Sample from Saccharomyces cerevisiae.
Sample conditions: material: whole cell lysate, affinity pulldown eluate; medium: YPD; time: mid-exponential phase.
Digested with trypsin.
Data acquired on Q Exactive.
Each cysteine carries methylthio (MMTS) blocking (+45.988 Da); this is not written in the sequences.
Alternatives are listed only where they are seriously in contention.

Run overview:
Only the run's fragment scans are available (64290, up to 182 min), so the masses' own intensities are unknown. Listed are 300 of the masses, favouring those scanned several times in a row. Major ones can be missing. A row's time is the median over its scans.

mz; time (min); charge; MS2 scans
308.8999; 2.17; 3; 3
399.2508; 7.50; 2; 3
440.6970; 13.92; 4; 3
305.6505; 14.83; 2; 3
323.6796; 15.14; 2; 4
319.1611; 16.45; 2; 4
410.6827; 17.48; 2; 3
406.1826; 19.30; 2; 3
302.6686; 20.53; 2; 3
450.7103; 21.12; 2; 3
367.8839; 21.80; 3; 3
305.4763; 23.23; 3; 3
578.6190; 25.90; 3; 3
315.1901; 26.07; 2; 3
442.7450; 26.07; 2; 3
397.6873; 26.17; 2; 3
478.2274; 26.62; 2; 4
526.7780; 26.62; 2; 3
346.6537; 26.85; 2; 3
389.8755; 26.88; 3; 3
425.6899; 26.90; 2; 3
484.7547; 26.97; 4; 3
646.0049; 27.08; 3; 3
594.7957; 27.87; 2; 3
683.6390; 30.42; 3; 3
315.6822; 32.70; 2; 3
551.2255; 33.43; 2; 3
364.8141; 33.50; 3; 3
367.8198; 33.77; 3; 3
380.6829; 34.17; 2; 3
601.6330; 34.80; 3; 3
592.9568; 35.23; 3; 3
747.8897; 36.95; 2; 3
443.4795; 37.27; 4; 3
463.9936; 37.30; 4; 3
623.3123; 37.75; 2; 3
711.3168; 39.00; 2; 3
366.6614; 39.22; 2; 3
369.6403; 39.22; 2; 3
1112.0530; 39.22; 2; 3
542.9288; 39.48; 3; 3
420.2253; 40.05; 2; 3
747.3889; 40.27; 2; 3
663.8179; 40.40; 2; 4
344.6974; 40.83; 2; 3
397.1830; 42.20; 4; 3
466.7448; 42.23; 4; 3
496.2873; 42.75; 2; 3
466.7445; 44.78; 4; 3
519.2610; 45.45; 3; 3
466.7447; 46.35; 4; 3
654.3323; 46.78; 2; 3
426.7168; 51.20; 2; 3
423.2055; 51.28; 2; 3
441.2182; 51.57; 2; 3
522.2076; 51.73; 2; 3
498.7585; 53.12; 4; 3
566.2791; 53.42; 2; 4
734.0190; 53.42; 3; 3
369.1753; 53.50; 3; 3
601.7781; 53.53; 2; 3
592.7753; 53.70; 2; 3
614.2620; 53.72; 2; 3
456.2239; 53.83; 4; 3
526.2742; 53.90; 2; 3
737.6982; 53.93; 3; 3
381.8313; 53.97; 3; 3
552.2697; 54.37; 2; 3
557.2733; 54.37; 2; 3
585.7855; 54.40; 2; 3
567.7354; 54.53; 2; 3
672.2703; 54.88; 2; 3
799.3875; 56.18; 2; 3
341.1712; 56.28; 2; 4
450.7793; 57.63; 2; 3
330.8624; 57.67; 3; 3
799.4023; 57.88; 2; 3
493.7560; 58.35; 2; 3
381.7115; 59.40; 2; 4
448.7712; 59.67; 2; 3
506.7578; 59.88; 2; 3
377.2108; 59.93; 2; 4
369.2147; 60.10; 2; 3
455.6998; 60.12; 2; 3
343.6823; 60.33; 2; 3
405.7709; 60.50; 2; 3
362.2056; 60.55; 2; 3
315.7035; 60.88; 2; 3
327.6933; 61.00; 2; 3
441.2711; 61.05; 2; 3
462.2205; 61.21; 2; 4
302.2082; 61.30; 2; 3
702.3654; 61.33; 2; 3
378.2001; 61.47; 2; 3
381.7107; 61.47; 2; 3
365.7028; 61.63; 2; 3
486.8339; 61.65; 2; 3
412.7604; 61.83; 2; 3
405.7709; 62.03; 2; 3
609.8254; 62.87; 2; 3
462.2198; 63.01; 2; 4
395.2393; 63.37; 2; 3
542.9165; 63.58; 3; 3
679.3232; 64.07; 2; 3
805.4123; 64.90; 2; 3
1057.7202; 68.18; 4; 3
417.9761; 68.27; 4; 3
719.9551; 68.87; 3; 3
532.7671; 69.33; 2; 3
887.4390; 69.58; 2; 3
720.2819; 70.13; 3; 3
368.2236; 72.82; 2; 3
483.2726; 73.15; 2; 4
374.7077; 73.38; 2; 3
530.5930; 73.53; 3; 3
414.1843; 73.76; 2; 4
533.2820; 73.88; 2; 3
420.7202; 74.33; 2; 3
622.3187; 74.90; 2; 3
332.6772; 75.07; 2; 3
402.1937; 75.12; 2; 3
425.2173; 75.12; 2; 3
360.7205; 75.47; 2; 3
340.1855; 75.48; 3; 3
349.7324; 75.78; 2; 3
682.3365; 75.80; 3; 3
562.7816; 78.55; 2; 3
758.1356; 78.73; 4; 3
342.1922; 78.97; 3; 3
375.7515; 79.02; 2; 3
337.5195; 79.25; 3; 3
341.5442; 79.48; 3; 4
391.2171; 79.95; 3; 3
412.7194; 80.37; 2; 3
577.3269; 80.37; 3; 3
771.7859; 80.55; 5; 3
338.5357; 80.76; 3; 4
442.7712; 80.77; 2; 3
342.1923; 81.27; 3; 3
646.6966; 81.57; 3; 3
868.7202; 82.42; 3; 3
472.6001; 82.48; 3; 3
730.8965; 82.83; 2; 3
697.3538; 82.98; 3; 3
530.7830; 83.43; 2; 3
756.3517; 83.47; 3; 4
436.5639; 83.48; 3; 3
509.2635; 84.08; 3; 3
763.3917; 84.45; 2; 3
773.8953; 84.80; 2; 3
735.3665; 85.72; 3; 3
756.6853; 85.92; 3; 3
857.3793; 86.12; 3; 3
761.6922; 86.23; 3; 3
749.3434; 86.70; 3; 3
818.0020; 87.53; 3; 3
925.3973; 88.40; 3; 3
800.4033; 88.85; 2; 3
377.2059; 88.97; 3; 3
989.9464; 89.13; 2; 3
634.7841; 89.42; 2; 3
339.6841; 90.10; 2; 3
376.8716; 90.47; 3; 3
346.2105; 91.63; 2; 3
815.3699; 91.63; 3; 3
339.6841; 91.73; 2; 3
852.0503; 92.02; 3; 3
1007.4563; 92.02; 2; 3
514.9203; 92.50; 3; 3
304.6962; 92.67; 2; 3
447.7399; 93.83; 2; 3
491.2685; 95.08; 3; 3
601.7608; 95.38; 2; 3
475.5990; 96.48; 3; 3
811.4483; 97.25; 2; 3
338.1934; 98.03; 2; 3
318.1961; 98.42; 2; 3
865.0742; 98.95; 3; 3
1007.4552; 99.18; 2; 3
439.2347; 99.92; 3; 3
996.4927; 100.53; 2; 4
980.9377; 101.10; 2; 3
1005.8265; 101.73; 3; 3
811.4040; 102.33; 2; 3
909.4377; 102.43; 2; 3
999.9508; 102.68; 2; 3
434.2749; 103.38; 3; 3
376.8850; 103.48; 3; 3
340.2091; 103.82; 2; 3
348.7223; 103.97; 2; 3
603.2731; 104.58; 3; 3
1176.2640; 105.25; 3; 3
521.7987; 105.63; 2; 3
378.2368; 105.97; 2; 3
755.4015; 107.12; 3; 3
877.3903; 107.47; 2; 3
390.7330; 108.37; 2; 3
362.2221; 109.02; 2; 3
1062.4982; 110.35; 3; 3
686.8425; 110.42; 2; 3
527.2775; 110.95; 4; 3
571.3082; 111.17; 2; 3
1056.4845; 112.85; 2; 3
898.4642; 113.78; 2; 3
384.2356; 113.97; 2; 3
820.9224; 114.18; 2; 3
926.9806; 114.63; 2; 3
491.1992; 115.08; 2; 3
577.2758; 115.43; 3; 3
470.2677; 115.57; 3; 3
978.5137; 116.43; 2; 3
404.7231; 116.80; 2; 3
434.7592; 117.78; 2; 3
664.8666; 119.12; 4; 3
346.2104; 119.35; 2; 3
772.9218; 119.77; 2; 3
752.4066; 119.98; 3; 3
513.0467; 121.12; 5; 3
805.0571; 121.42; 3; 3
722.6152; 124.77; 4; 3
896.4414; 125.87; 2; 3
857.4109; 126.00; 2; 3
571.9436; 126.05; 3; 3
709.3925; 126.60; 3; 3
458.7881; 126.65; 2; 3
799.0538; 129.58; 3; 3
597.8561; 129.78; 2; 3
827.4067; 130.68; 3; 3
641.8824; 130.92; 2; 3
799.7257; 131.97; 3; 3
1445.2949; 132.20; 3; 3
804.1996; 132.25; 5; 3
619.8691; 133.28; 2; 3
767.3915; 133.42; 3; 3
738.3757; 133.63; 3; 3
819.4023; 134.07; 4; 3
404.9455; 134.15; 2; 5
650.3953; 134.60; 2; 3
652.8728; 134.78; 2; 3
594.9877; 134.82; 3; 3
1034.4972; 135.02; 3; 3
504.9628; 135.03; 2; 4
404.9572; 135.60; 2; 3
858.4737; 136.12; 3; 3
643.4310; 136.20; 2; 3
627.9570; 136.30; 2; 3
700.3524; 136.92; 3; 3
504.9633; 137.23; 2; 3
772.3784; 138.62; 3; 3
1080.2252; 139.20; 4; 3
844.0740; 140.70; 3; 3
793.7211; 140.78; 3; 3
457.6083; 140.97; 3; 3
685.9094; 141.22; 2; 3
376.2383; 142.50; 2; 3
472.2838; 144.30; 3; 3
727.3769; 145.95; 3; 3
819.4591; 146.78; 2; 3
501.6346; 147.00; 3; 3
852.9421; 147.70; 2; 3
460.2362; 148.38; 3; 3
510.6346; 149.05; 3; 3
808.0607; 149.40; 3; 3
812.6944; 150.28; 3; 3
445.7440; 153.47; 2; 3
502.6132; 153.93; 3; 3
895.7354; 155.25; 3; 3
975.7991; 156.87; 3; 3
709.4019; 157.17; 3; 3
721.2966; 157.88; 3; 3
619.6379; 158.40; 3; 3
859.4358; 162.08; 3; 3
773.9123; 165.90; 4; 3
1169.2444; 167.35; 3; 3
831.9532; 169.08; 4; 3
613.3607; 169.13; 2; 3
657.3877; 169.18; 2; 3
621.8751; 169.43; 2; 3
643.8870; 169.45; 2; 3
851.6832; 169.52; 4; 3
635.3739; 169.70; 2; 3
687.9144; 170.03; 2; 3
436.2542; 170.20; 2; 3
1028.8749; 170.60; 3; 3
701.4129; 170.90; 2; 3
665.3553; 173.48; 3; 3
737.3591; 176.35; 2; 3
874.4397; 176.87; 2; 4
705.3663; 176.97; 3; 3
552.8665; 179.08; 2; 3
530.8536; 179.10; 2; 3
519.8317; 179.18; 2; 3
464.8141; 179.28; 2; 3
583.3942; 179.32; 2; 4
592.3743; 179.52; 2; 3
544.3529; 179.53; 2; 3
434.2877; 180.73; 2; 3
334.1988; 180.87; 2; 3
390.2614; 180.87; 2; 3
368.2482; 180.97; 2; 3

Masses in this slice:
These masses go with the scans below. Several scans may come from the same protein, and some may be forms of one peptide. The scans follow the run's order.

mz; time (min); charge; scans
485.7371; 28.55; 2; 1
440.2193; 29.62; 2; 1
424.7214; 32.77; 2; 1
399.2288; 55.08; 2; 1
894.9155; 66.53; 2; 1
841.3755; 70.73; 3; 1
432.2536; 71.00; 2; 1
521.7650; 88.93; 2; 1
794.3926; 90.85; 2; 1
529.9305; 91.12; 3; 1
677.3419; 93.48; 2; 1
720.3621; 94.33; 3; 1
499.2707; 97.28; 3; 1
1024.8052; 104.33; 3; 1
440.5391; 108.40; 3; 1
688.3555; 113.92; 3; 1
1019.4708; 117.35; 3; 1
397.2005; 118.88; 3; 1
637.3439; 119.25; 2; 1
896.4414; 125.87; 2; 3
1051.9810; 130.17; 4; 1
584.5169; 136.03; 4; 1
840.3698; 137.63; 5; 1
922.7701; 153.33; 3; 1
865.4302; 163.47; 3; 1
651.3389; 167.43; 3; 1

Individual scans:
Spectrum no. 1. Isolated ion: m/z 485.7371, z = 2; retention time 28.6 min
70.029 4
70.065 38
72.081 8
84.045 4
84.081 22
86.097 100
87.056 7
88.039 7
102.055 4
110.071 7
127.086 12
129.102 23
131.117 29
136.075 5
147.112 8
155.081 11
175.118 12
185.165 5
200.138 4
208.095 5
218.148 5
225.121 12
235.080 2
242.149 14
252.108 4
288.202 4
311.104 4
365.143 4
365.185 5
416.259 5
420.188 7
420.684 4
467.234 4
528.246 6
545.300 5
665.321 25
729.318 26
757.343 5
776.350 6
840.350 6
Match: LQSNYM[+15.9949]AK, firm
Fragment annotation: 84.045 is immonium Q-NH3; 84.081 is immonium K-NH3; 86.097 is immonium L/I; 87.056 is immonium N; 129.102 is y1-H2O; 136.075 is immonium Y; 147.112 is y1; 200.138 is y2-H2O; 218.148 is y2; 225.121 is b2-NH3; 242.149 is b2; 311.104 is int(YM[+15.9949]); 365.143 is int(SNY); 365.185 is y3; 420.188 is y7-H2O++; 528.246 is y4; 665.321 is y6-CH4SO; 729.318 is y6; 840.350 is y7-NH3

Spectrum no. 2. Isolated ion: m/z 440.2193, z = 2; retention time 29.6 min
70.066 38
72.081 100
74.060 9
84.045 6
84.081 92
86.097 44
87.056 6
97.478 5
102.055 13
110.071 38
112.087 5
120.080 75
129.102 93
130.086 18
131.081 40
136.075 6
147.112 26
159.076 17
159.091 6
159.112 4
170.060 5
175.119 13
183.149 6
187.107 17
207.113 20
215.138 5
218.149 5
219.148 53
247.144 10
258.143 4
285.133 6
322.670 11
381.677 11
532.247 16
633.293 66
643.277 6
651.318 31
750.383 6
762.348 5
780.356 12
Match: VFTENNR, good
Fragment annotation: 72.081 is immonium V; 74.060 is immonium T; 84.045 is immonium E-H2O; 87.056 is immonium N; 102.055 is immonium E; 112.087 is immonium R-NH3; 120.080 is immonium F; 175.119 is y1; 219.148 is a2; 247.144 is b2; 381.677 is y6-H2O++; 532.247 is y4; 633.293 is y5; 762.348 is y6-H2O; 780.356 is y6

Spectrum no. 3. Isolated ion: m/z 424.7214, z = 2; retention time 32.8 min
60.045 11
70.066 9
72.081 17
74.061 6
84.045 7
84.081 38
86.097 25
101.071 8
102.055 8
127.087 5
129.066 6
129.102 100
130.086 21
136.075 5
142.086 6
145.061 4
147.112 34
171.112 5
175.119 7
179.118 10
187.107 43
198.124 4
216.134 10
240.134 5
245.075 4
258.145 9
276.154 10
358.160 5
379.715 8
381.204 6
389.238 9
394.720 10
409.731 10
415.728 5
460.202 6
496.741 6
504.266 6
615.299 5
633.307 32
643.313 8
Match: SKEDELK, good or SKEDLEK, speculative
Fragment annotation under the best match: 60.045 is a1; 84.045 is immonium E-H2O; 84.081 is immonium K-NH3; 86.097 is immonium L/I; 102.055 is immonium E; 129.102 is y1-H2O; 130.086 is y1-NH3; 147.112 is y1; 198.124 is b2-H2O; 216.134 is b2; 358.160 is int(DEL); 381.204 is y6++; 389.238 is y3; 460.202 is b4; 504.266 is y4; 615.299 is y5-H2O; 633.307 is y5

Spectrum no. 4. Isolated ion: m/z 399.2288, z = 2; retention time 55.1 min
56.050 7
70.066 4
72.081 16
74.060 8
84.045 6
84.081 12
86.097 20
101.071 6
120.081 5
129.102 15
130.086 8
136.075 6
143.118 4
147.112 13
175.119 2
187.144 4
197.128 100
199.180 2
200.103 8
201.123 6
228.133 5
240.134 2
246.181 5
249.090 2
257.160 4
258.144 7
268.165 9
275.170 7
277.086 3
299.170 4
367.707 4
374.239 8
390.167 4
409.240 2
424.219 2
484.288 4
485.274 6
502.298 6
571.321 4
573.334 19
Match: [-17.0265]-QLAQLNK, fair or [-17.0265]-QIAQLNK, speculative
Fragment annotation under the best match: 84.045 is a1; 84.081 is immonium K-NH3; 86.097 is immonium L/I; 101.071 is immonium Q; 129.102 is y1-H2O; 130.086 is y1-NH3; 147.112 is y1; 197.128 is a2; 200.103 is int(AQ); 228.133 is int(LN); 268.165 is a3; 374.239 is y3; 424.219 is b4; 484.288 is y4-H2O; 485.274 is y4-NH3; 502.298 is y4; 573.334 is y5

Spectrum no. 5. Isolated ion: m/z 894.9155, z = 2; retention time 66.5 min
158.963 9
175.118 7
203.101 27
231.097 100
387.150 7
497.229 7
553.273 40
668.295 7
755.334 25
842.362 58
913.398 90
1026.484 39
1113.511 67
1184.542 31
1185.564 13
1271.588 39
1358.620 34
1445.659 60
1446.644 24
Match: TEISSSASLASSDYSQR, firm
Fragment annotation: 175.118 is y1; 203.101 is a2; 231.097 is b2; 553.273 is y4; 668.295 is y5; 755.334 is y6; 842.362 is y7; 913.398 is y8; 1026.484 is y9; 1113.511 is y10; 1184.542 is y11; 1271.588 is y12; 1358.620 is y13; 1445.659 is y14

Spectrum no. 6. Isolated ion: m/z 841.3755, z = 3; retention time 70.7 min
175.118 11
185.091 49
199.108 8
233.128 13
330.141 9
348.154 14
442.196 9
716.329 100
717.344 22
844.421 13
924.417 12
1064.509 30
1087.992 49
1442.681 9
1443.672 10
Match: SPYPTENYQSYQGYKPNQSDR, good
Fragment annotation: 175.118 is y1; 185.091 is b2; 199.108 is int(PT); 330.141 is b3-H2O; 348.154 is b3; 716.329 is y6; 844.421 is y7; 924.417 is y15++; 1064.509 is y9; 1087.992 is y18++

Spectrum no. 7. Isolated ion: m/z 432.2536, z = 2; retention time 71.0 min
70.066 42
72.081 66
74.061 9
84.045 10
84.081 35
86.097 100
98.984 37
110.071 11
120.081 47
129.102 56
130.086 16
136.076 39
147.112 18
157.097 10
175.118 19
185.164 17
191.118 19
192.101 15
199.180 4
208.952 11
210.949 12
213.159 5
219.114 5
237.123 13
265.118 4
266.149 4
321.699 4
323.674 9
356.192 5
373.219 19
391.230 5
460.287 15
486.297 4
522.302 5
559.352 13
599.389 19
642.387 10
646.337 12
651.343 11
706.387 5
Match: YTIIPTR, good
Fragment annotation: 70.066 is immonium P; 74.061 is immonium T; 86.097 is immonium L/I; 136.076 is immonium Y; 175.118 is y1; 237.123 is a2; 265.118 is b2; 356.192 is y3-NH3; 373.219 is y3; 486.297 is y4; 599.389 is y5

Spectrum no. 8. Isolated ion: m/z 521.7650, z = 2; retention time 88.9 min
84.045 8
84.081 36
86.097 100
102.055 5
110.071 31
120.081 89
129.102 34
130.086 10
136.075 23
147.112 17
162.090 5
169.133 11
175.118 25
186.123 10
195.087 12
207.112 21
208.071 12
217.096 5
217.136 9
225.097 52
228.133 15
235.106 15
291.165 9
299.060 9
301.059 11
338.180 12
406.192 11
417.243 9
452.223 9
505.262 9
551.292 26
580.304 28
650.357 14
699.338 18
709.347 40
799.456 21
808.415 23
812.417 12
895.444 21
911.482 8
Match: FSVEYIER, firm
Fragment annotation: 84.045 is immonium E-H2O; 86.097 is immonium L/I; 102.055 is immonium E; 120.081 is immonium F; 136.075 is immonium Y; 175.118 is y1; 207.112 is a2; 217.096 is b2-H2O; 235.106 is b2; 406.192 is int(EYI); 417.243 is y3; 505.262 is int(VEYI); 580.304 is y4; 709.347 is y5; 808.415 is y6; 895.444 is y7

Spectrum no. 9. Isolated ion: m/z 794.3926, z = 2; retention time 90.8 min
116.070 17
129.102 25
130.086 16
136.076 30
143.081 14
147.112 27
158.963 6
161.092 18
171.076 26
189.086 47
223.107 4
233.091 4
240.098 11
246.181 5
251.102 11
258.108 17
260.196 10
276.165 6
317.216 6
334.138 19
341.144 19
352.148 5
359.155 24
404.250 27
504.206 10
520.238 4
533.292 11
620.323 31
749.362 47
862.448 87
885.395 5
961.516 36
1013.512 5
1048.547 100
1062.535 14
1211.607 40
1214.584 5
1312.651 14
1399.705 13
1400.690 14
Match: STSTYSVIESESGLK, firm
Fragment annotation: 129.102 is y1-H2O; 130.086 is y1-NH3; 136.076 is immonium Y; 147.112 is y1; 161.092 is a2; 171.076 is b2-H2O; 189.086 is b2; 223.107 is int(YS-CO); 233.091 is int(YS-H2O); 251.102 is int(YS); 258.108 is b3-H2O; 260.196 is y2; 317.216 is y3; 334.138 is int(STY-H2O); 352.148 is int(STY); 359.155 is b4-H2O; 404.250 is y4; 533.292 is y5; 620.323 is y6; 749.362 is y7; 862.448 is y8; 961.516 is y9; 1048.547 is y10; 1211.607 is y11; 1312.651 is y12; 1399.705 is y13

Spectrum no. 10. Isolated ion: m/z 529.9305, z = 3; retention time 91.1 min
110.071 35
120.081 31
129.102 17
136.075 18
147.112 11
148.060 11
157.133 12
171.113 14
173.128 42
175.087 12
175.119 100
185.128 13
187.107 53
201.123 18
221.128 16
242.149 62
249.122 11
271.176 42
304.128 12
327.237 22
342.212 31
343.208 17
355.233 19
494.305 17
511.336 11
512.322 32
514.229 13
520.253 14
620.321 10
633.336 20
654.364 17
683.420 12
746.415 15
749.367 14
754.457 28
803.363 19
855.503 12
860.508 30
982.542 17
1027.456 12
The same neutral mass as scan 9, in a different charge state and at about the same time. The peaks in common include scan 9's y1, y6 and y7.
Match: STSTYSVIESESGLK, tentative
Fragment annotation: 129.102 is y1-H2O; 136.075 is immonium Y; 147.112 is y1; 620.321 is y6; 749.367 is y7

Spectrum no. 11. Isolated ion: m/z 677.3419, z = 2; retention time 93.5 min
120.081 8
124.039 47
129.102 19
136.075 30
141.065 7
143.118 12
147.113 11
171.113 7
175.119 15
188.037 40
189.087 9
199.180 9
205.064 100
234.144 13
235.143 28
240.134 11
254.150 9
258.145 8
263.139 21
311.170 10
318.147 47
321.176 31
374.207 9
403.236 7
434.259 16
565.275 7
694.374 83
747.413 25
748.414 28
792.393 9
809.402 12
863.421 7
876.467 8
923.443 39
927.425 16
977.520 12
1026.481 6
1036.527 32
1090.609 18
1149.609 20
Match: GM[+15.9949]LLNDPYLSSK, firm
Fragment annotation: 129.102 is y1-H2O; 136.075 is immonium Y; 141.065 is b2-CH4SO; 147.113 is y1; 205.064 is b2; 234.144 is y2; 254.150 is b3-CH4SO; 318.147 is b3; 321.176 is y3; 374.207 is int(M[+15.9949]LL); 434.259 is y4; 694.374 is y6; 809.402 is y7; 923.443 is y8; 1036.527 is y9; 1149.609 is y10

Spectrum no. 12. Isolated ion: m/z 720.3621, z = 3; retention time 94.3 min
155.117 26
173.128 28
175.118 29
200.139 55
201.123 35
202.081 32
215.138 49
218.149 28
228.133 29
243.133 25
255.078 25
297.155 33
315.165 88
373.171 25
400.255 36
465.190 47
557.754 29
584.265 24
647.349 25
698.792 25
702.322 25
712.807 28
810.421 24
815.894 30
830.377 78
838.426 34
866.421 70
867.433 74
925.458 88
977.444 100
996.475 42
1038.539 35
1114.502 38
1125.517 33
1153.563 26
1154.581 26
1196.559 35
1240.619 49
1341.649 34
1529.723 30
Match: LSNITTSTTSDISTFDKEAK, firm
Fragment annotation: 173.128 is a2; 200.139 is y2-H2O; 201.123 is b2; 218.149 is y2; 297.155 is b3-H2O; 315.165 is b3; 373.171 is int(DKE); 815.894 is y15++; 838.426 is y7; 866.421 is y16++; 925.458 is y8; 1038.539 is y9; 1153.563 is y10; 1341.649 is y12; 1529.723 is y14

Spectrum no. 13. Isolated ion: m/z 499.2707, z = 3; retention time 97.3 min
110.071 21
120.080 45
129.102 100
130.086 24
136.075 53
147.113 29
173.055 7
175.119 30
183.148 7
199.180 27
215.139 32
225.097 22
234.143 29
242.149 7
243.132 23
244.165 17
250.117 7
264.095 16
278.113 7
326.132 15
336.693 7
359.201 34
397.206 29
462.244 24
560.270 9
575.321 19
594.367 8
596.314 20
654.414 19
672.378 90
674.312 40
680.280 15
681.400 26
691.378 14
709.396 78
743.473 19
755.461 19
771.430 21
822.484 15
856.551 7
Match: N[+0.9840]GLRPGLINYYSK, good
Fragment annotation: 129.102 is y1-H2O; 130.086 is y1-NH3; 136.075 is immonium Y; 147.113 is y1; 173.055 is b2; 234.143 is y2; 397.206 is y3; 560.270 is y4; 596.314 is b6; 674.312 is y5; 681.400 is a7; 709.396 is b7; 822.484 is b8

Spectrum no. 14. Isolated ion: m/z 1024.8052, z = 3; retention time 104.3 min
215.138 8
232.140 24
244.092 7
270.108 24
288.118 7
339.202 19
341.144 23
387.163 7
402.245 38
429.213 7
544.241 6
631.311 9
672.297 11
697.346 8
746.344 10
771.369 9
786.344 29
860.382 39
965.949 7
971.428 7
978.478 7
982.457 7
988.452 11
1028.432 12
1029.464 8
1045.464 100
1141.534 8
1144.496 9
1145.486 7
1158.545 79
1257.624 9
Match: AESAPLQGQM[+15.9949]DPPAYDQVIGQNDNDGLGR, good
Fragment annotation: 232.140 is y2; 244.092 is int(DQ); 270.108 is b3-H2O; 288.118 is b3; 339.202 is int(PLQ); 341.144 is b4-H2O; 402.245 is y4; 429.213 is int(PPAY); 544.241 is int(PPAYD); 631.311 is y6; 672.297 is int(PPAYDQ); 697.346 is b7; 746.344 is y7; 860.382 is y8; 971.428 is y9-NH3; 988.452 is y9; 1028.432 is y10-NH3; 1029.464 is b10; 1045.464 is y10; 1141.534 is y11-NH3; 1144.496 is b11; 1158.545 is y11; 1257.624 is y12

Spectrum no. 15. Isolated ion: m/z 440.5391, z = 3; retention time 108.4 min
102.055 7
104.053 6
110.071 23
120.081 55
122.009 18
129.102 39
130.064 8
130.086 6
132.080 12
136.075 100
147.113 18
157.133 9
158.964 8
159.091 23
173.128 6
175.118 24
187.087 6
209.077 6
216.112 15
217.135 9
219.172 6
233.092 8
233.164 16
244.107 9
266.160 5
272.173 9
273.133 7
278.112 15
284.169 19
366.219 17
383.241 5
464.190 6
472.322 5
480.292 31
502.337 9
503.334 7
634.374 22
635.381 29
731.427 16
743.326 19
Match: YNWICNPVHK, firm
Fragment annotation: 110.071 is immonium H; 129.102 is y1-H2O; 130.086 is y1-NH3; 136.075 is immonium Y; 147.113 is y1; 159.091 is immonium W; 266.160 is y2-H2O; 278.112 is b2; 284.169 is y2; 366.219 is y3-NH3; 383.241 is y3; 464.190 is b3; 480.292 is y4; 743.326 is y6

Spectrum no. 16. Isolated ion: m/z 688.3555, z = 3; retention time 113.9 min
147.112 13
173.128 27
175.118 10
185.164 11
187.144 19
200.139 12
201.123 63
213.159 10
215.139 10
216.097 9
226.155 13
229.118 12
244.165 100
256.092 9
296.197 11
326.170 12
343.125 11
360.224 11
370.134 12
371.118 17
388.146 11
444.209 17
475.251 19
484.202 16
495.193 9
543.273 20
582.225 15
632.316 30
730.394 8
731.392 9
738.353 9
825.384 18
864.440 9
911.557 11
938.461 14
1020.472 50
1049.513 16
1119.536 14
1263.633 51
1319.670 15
Match: N[+0.9840]GTNITVVPDIISHNQDPK, good or NGTN[+0.9840]ITVVPDIISHNQDPK, speculative
Fragment annotation under the best match: 147.112 is y1; 173.128 is int(TV-CO); 187.144 is int(IT-CO); 201.123 is int(TV); 215.139 is int(IT); 216.097 is int(TN); 226.155 is y2-H2O; 229.118 is int(DI); 244.165 is y2; 256.092 is b3-H2O; 296.197 is int(VVP); 326.170 is int(PDI); 370.134 is b4-H2O; 371.118 is b4-NH3; 388.146 is b4; 484.202 is b5-NH3; 495.193 is int(HNQD); 632.316 is y11++; 731.392 is y13++; 738.353 is y6; 825.384 is y7; 938.461 is y8; 1263.633 is y11

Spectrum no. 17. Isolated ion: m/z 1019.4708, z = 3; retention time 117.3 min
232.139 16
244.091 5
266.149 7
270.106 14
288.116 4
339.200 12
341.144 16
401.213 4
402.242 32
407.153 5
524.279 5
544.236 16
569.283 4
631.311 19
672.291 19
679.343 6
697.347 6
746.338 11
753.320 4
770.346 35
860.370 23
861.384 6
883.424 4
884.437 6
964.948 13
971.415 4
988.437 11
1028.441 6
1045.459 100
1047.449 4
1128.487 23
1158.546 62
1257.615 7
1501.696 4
Relative to scan 14, this peptide measures about 16.00 Da lighter. Recurring here: scan 14's y4, y6, y7, y8, y9, y10, y11 and y12. Shifted by that mass: that scan's b11 to 1128.487.
Match: AESAPLQGQMDPPAYDQVIGQNDNDGLGR, good
Fragment annotation: 232.139 is y2; 244.091 is int(DQ); 266.149 is int(PPA); 270.106 is b3-H2O; 288.116 is b3; 339.200 is int(PLQ); 341.144 is b4-H2O; 402.242 is y4; 407.153 is int(YDQ); 524.279 is int(PLQGQ); 544.236 is int(PPAYD); 569.283 is b6; 631.311 is y6; 672.291 is int(PPAYDQ); 679.343 is b7-H2O; 697.347 is b7; 746.338 is y7; 860.370 is y8; 964.948 is y18++; 971.415 is y9-NH3; 988.437 is y9; 1028.441 is y10-NH3; 1045.459 is y10; 1128.487 is b11; 1158.546 is y11; 1257.615 is y12

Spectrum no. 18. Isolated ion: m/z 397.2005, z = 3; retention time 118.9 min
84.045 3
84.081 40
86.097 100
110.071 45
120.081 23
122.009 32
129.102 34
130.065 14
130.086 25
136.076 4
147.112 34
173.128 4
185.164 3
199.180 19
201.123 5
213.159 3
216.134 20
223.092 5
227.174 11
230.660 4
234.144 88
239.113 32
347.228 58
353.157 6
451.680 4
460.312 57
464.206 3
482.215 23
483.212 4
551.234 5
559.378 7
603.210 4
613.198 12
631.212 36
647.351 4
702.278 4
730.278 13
Match: HTWGCVLLSK, firm
Fragment annotation: 84.081 is immonium K-NH3; 86.097 is immonium L/I; 110.071 is immonium H; 129.102 is y1-H2O; 130.086 is y1-NH3; 147.112 is y1; 173.128 is int(LS-CO); 185.164 is int(VL-CO); 199.180 is int(LL-CO); 201.123 is int(LS); 213.159 is int(VL); 216.134 is y2-H2O; 227.174 is int(LL); 230.660 is y4++; 234.144 is y2; 239.113 is b2; 347.228 is y3; 460.312 is y4; 464.206 is b4-H2O; 482.215 is b4; 559.378 is y5; 613.198 is b5-H2O; 631.212 is b5; 702.278 is a6; 730.278 is b6

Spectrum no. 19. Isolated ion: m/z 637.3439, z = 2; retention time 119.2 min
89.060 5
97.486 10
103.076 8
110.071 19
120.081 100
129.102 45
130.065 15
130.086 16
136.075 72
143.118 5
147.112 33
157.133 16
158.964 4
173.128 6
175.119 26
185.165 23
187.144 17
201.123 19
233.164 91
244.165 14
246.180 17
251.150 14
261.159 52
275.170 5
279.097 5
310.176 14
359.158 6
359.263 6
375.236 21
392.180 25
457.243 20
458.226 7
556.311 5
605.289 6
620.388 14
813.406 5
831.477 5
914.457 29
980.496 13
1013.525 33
Match: FLVTEQVFYK, firm
Fragment annotation: 120.081 is immonium F; 129.102 is y1-H2O; 130.086 is y1-NH3; 136.075 is immonium Y; 147.112 is y1; 173.128 is int(VT-CO); 201.123 is int(VT); 233.164 is a2; 261.159 is b2; 310.176 is y2; 457.243 is y3; 458.226 is int(VTEQ); 556.311 is y4; 813.406 is y6; 914.457 is y7; 1013.525 is y8

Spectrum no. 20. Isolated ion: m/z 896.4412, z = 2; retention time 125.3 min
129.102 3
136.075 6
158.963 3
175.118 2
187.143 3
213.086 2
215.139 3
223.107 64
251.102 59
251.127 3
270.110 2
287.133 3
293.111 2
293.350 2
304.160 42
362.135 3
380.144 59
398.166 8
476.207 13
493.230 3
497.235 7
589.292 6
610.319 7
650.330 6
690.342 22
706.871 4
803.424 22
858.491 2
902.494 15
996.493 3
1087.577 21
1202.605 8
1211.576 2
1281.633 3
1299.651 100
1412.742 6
Match: unassigned

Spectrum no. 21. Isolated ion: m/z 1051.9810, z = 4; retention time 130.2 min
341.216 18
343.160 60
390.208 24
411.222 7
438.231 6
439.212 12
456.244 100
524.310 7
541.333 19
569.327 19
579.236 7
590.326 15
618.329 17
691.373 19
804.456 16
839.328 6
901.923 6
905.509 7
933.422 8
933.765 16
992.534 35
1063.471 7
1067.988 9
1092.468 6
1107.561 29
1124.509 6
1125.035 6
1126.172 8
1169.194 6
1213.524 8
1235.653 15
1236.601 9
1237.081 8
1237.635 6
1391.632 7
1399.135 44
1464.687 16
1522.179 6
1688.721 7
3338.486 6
Match: LLNDIMETSFNEPNDSHINSMSSYN[+0.9840]DKDSTLTSISQR, tentative or LLNDIMETSFNEPNDSHINSMSSYNDKDSTLTSISQR via the M+1 peak, speculative or LLNDIMETSFN[+0.9840]EPNDSHINSMSSYNDKDSTLTSISQR, speculative
Fragment annotation under the best match: 341.216 is b3; 343.160 is int(LND); 390.208 is y3; 438.231 is b4-H2O; 439.212 is b4-NH3; 456.244 is b4; 541.333 is a5; 569.327 is b5; 590.326 is y5; 618.329 is y11++; 691.373 is y6; 804.456 is y7; 901.923 is y16++; 905.509 is y8; 933.422 is y25+++; 933.765 is y25+++ M+1; 992.534 is y9; 1063.471 is y28+++; 1067.988 is y19++; 1092.468 is y29+++; 1107.561 is y10; 1124.509 is y20++; 1126.172 is y30+++; 1169.194 is y31+++; 1235.653 is y11; 1688.721 is y30++

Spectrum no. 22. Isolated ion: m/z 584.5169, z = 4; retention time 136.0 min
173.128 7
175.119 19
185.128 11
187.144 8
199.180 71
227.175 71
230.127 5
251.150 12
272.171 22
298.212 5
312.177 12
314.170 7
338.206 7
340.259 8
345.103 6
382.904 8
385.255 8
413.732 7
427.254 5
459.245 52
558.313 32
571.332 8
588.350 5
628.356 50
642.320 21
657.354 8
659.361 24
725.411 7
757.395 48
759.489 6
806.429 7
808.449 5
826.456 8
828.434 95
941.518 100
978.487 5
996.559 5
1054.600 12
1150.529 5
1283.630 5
Match: no confident match
Seems to contain ions of: ILIAEGWIPR [z=2] - 175.119 is y1; 227.175 is b2; 272.171 is y2; 340.259 is b3; 385.255 is y3; 571.332 is y4; 628.356 is y5; 757.395 is y6; 828.434 is y7; 941.518 is y8; 1054.600 is y9

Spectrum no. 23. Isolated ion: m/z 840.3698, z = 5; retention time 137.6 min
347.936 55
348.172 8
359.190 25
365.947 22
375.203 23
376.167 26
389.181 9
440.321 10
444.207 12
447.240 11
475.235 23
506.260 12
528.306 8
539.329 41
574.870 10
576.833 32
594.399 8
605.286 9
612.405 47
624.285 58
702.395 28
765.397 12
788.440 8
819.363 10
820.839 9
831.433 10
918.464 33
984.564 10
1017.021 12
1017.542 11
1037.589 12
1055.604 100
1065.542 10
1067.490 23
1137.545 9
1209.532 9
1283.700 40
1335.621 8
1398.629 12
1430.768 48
Match: FQVLSEQALVEHSDSMYEYGHMSEPEYEDMKFPDK via the M+2 peak, tentative or FQVLSEQ[+0.9840]ALVEHSDSMYEYGHMSEPEYEDMKFPDK via the M+1 peak, speculative
Fragment annotation under the best match: 359.190 is y3; 375.203 is b3; 506.260 is y4; 765.397 is y6; 1398.629 is y11

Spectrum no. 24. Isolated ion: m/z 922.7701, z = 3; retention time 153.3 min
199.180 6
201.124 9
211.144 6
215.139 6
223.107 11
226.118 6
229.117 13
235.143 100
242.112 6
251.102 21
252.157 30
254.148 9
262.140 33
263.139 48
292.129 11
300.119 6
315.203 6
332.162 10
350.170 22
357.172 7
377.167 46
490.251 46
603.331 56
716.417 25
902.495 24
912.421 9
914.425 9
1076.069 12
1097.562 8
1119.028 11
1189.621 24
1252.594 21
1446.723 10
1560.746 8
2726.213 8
Match: VYSYQEVAEHNGPENFWIIIDDK, good
Fragment annotation: 201.124 is int(EV-CO); 223.107 is int(YS-CO); 229.117 is int(EV); 235.143 is a2; 251.102 is int(YS); 262.140 is y2; 263.139 is b2; 292.129 is int(YQ); 332.162 is b3-H2O; 350.170 is b3; 377.167 is y3; 490.251 is y4; 603.331 is y5; 716.417 is y6; 902.495 is y7; 1119.028 is y19-NH3++; 1252.594 is y21++; 1446.723 is y12; 1560.746 is y13

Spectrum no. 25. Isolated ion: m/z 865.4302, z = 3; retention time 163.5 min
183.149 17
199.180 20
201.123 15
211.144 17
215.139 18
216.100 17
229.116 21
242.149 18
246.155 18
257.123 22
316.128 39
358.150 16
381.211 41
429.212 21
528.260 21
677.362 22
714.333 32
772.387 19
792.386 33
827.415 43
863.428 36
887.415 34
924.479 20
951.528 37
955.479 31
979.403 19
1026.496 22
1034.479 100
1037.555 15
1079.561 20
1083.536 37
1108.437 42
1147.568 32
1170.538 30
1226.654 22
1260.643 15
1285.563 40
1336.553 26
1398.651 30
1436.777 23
Match: YGHVAWIQQILDGSYADAMNTLK, firm
Fragment annotation: 229.116 is b4++; 358.150 is b3; 528.260 is b5; 677.362 is y6; 714.333 is b6; 792.386 is y7; 827.415 is b7; 863.428 is y8; 955.479 is b8; 1026.496 is y9; 1083.536 is b9; 1170.538 is y11; 1285.563 is y12; 1398.651 is y13

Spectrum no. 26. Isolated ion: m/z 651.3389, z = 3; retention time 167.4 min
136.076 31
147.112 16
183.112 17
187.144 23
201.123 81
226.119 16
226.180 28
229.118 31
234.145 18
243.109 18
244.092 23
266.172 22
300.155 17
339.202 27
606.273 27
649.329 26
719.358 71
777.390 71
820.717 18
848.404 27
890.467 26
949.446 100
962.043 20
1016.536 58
Match: YPQLFQLLTELENESK, firm
Fragment annotation: 136.076 is immonium Y; 147.112 is y1; 226.119 is int(PQ); 234.145 is y2; 243.109 is b2-H2O; 244.092 is int(EN); 339.202 is int(PQL); 606.273 is y5; 649.329 is b5; 719.358 is y6; 777.390 is b6; 848.404 is y7; 890.467 is b7; 949.446 is y8

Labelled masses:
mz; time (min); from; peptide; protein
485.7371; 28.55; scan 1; LQSNYM[+15.9949]AK; CWH43
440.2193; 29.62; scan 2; VFTENNR; NUP133
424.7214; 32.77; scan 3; SKEDELK; SPC110
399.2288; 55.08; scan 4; [-17.0265]-QLAQLNK (I or L uncertain); ECM22 (or a close relative)
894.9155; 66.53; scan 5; TEISSSASLASSDYSQR; TOS7
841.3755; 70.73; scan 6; SPYPTENYQSYQGYKPNQSDR; PIN2
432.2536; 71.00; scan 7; YTIIPTR; UFO1
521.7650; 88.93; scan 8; FSVEYIER; UFO1
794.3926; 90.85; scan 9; STSTYSVIESESGLK; TOS7
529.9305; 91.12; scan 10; STSTYSVIESESGLK (uncertain); TOS7, if the peptide is right
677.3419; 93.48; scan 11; GM[+15.9949]LLNDPYLSSK; TOS7
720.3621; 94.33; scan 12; LSNITTSTTSDISTFDKEAK; TOS7
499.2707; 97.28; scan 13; N[+0.9840]GLRPGLINYYSK; YIP5
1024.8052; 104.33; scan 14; AESAPLQGQM[+15.9949]DPPAYDQVIGQNDNDGLGR; YIP5
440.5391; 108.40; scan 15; YNWICNPVHK; RPL15B
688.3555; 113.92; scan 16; N[+0.9840]GTNITVVPDIISHNQDPK; TOS7
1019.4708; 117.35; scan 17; AESAPLQGQMDPPAYDQVIGQNDNDGLGR; YIP5
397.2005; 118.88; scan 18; HTWGCVLLSK; CWH43
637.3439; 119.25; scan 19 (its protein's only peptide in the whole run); FLVTEQVFYK; HNT2 (rests on one peptide)
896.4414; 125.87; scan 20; not assigned; -
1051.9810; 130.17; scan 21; LLNDIMETSFNEPNDSHINSMSSYN[+0.9840]DKDSTLTSISQR (modification uncertain); TOS7
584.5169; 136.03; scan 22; not assigned; -
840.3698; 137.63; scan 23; FQVLSEQALVEHSDSMYEYGHMSEPEYEDMKFPDK via the M+2 peak (only a guess); CWH43, if the peptide is right
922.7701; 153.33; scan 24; VYSYQEVAEHNGPENFWIIIDDK; CYB5
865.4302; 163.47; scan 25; YGHVAWIQQILDGSYADAMNTLK; NUP133
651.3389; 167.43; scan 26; YPQLFQLLTELENESK; YGR111W

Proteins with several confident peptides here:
- Scans 1 and 18: 2 peptides of Protein CWH43 (CWH43, P25618). These scans cover residues 753-762 and 814-821 of its 953 residues. Scan 23 may belong here too.
- Scans 2 and 25: 2 peptides of Nucleoporin NUP133 (NUP133, P36161). These scans cover residues 60-66 and 882-904 of its 1157 residues.
- Scans 5, 9, 11, 12, 16 and 21: 6 peptides of Uncharacterized membrane protein TOS7 (TOS7, Q08157). These scans cover residues 203-214, 243-281, 306-320, 349-365 and 376-412 of its 551 residues. Scan 10 may belong here too.
- Scans 7 and 8: 2 peptides of Ubiquitin ligase complex F-box protein UFO1 (UFO1, Q04511). These scans cover residues 70-77 and 94-100 of its 668 residues.
- Scans 13, 14 and 17: 2 peptides of Protein YIP5 (YIP5, P53108). These scans cover residues 58-99 of its 310 residues.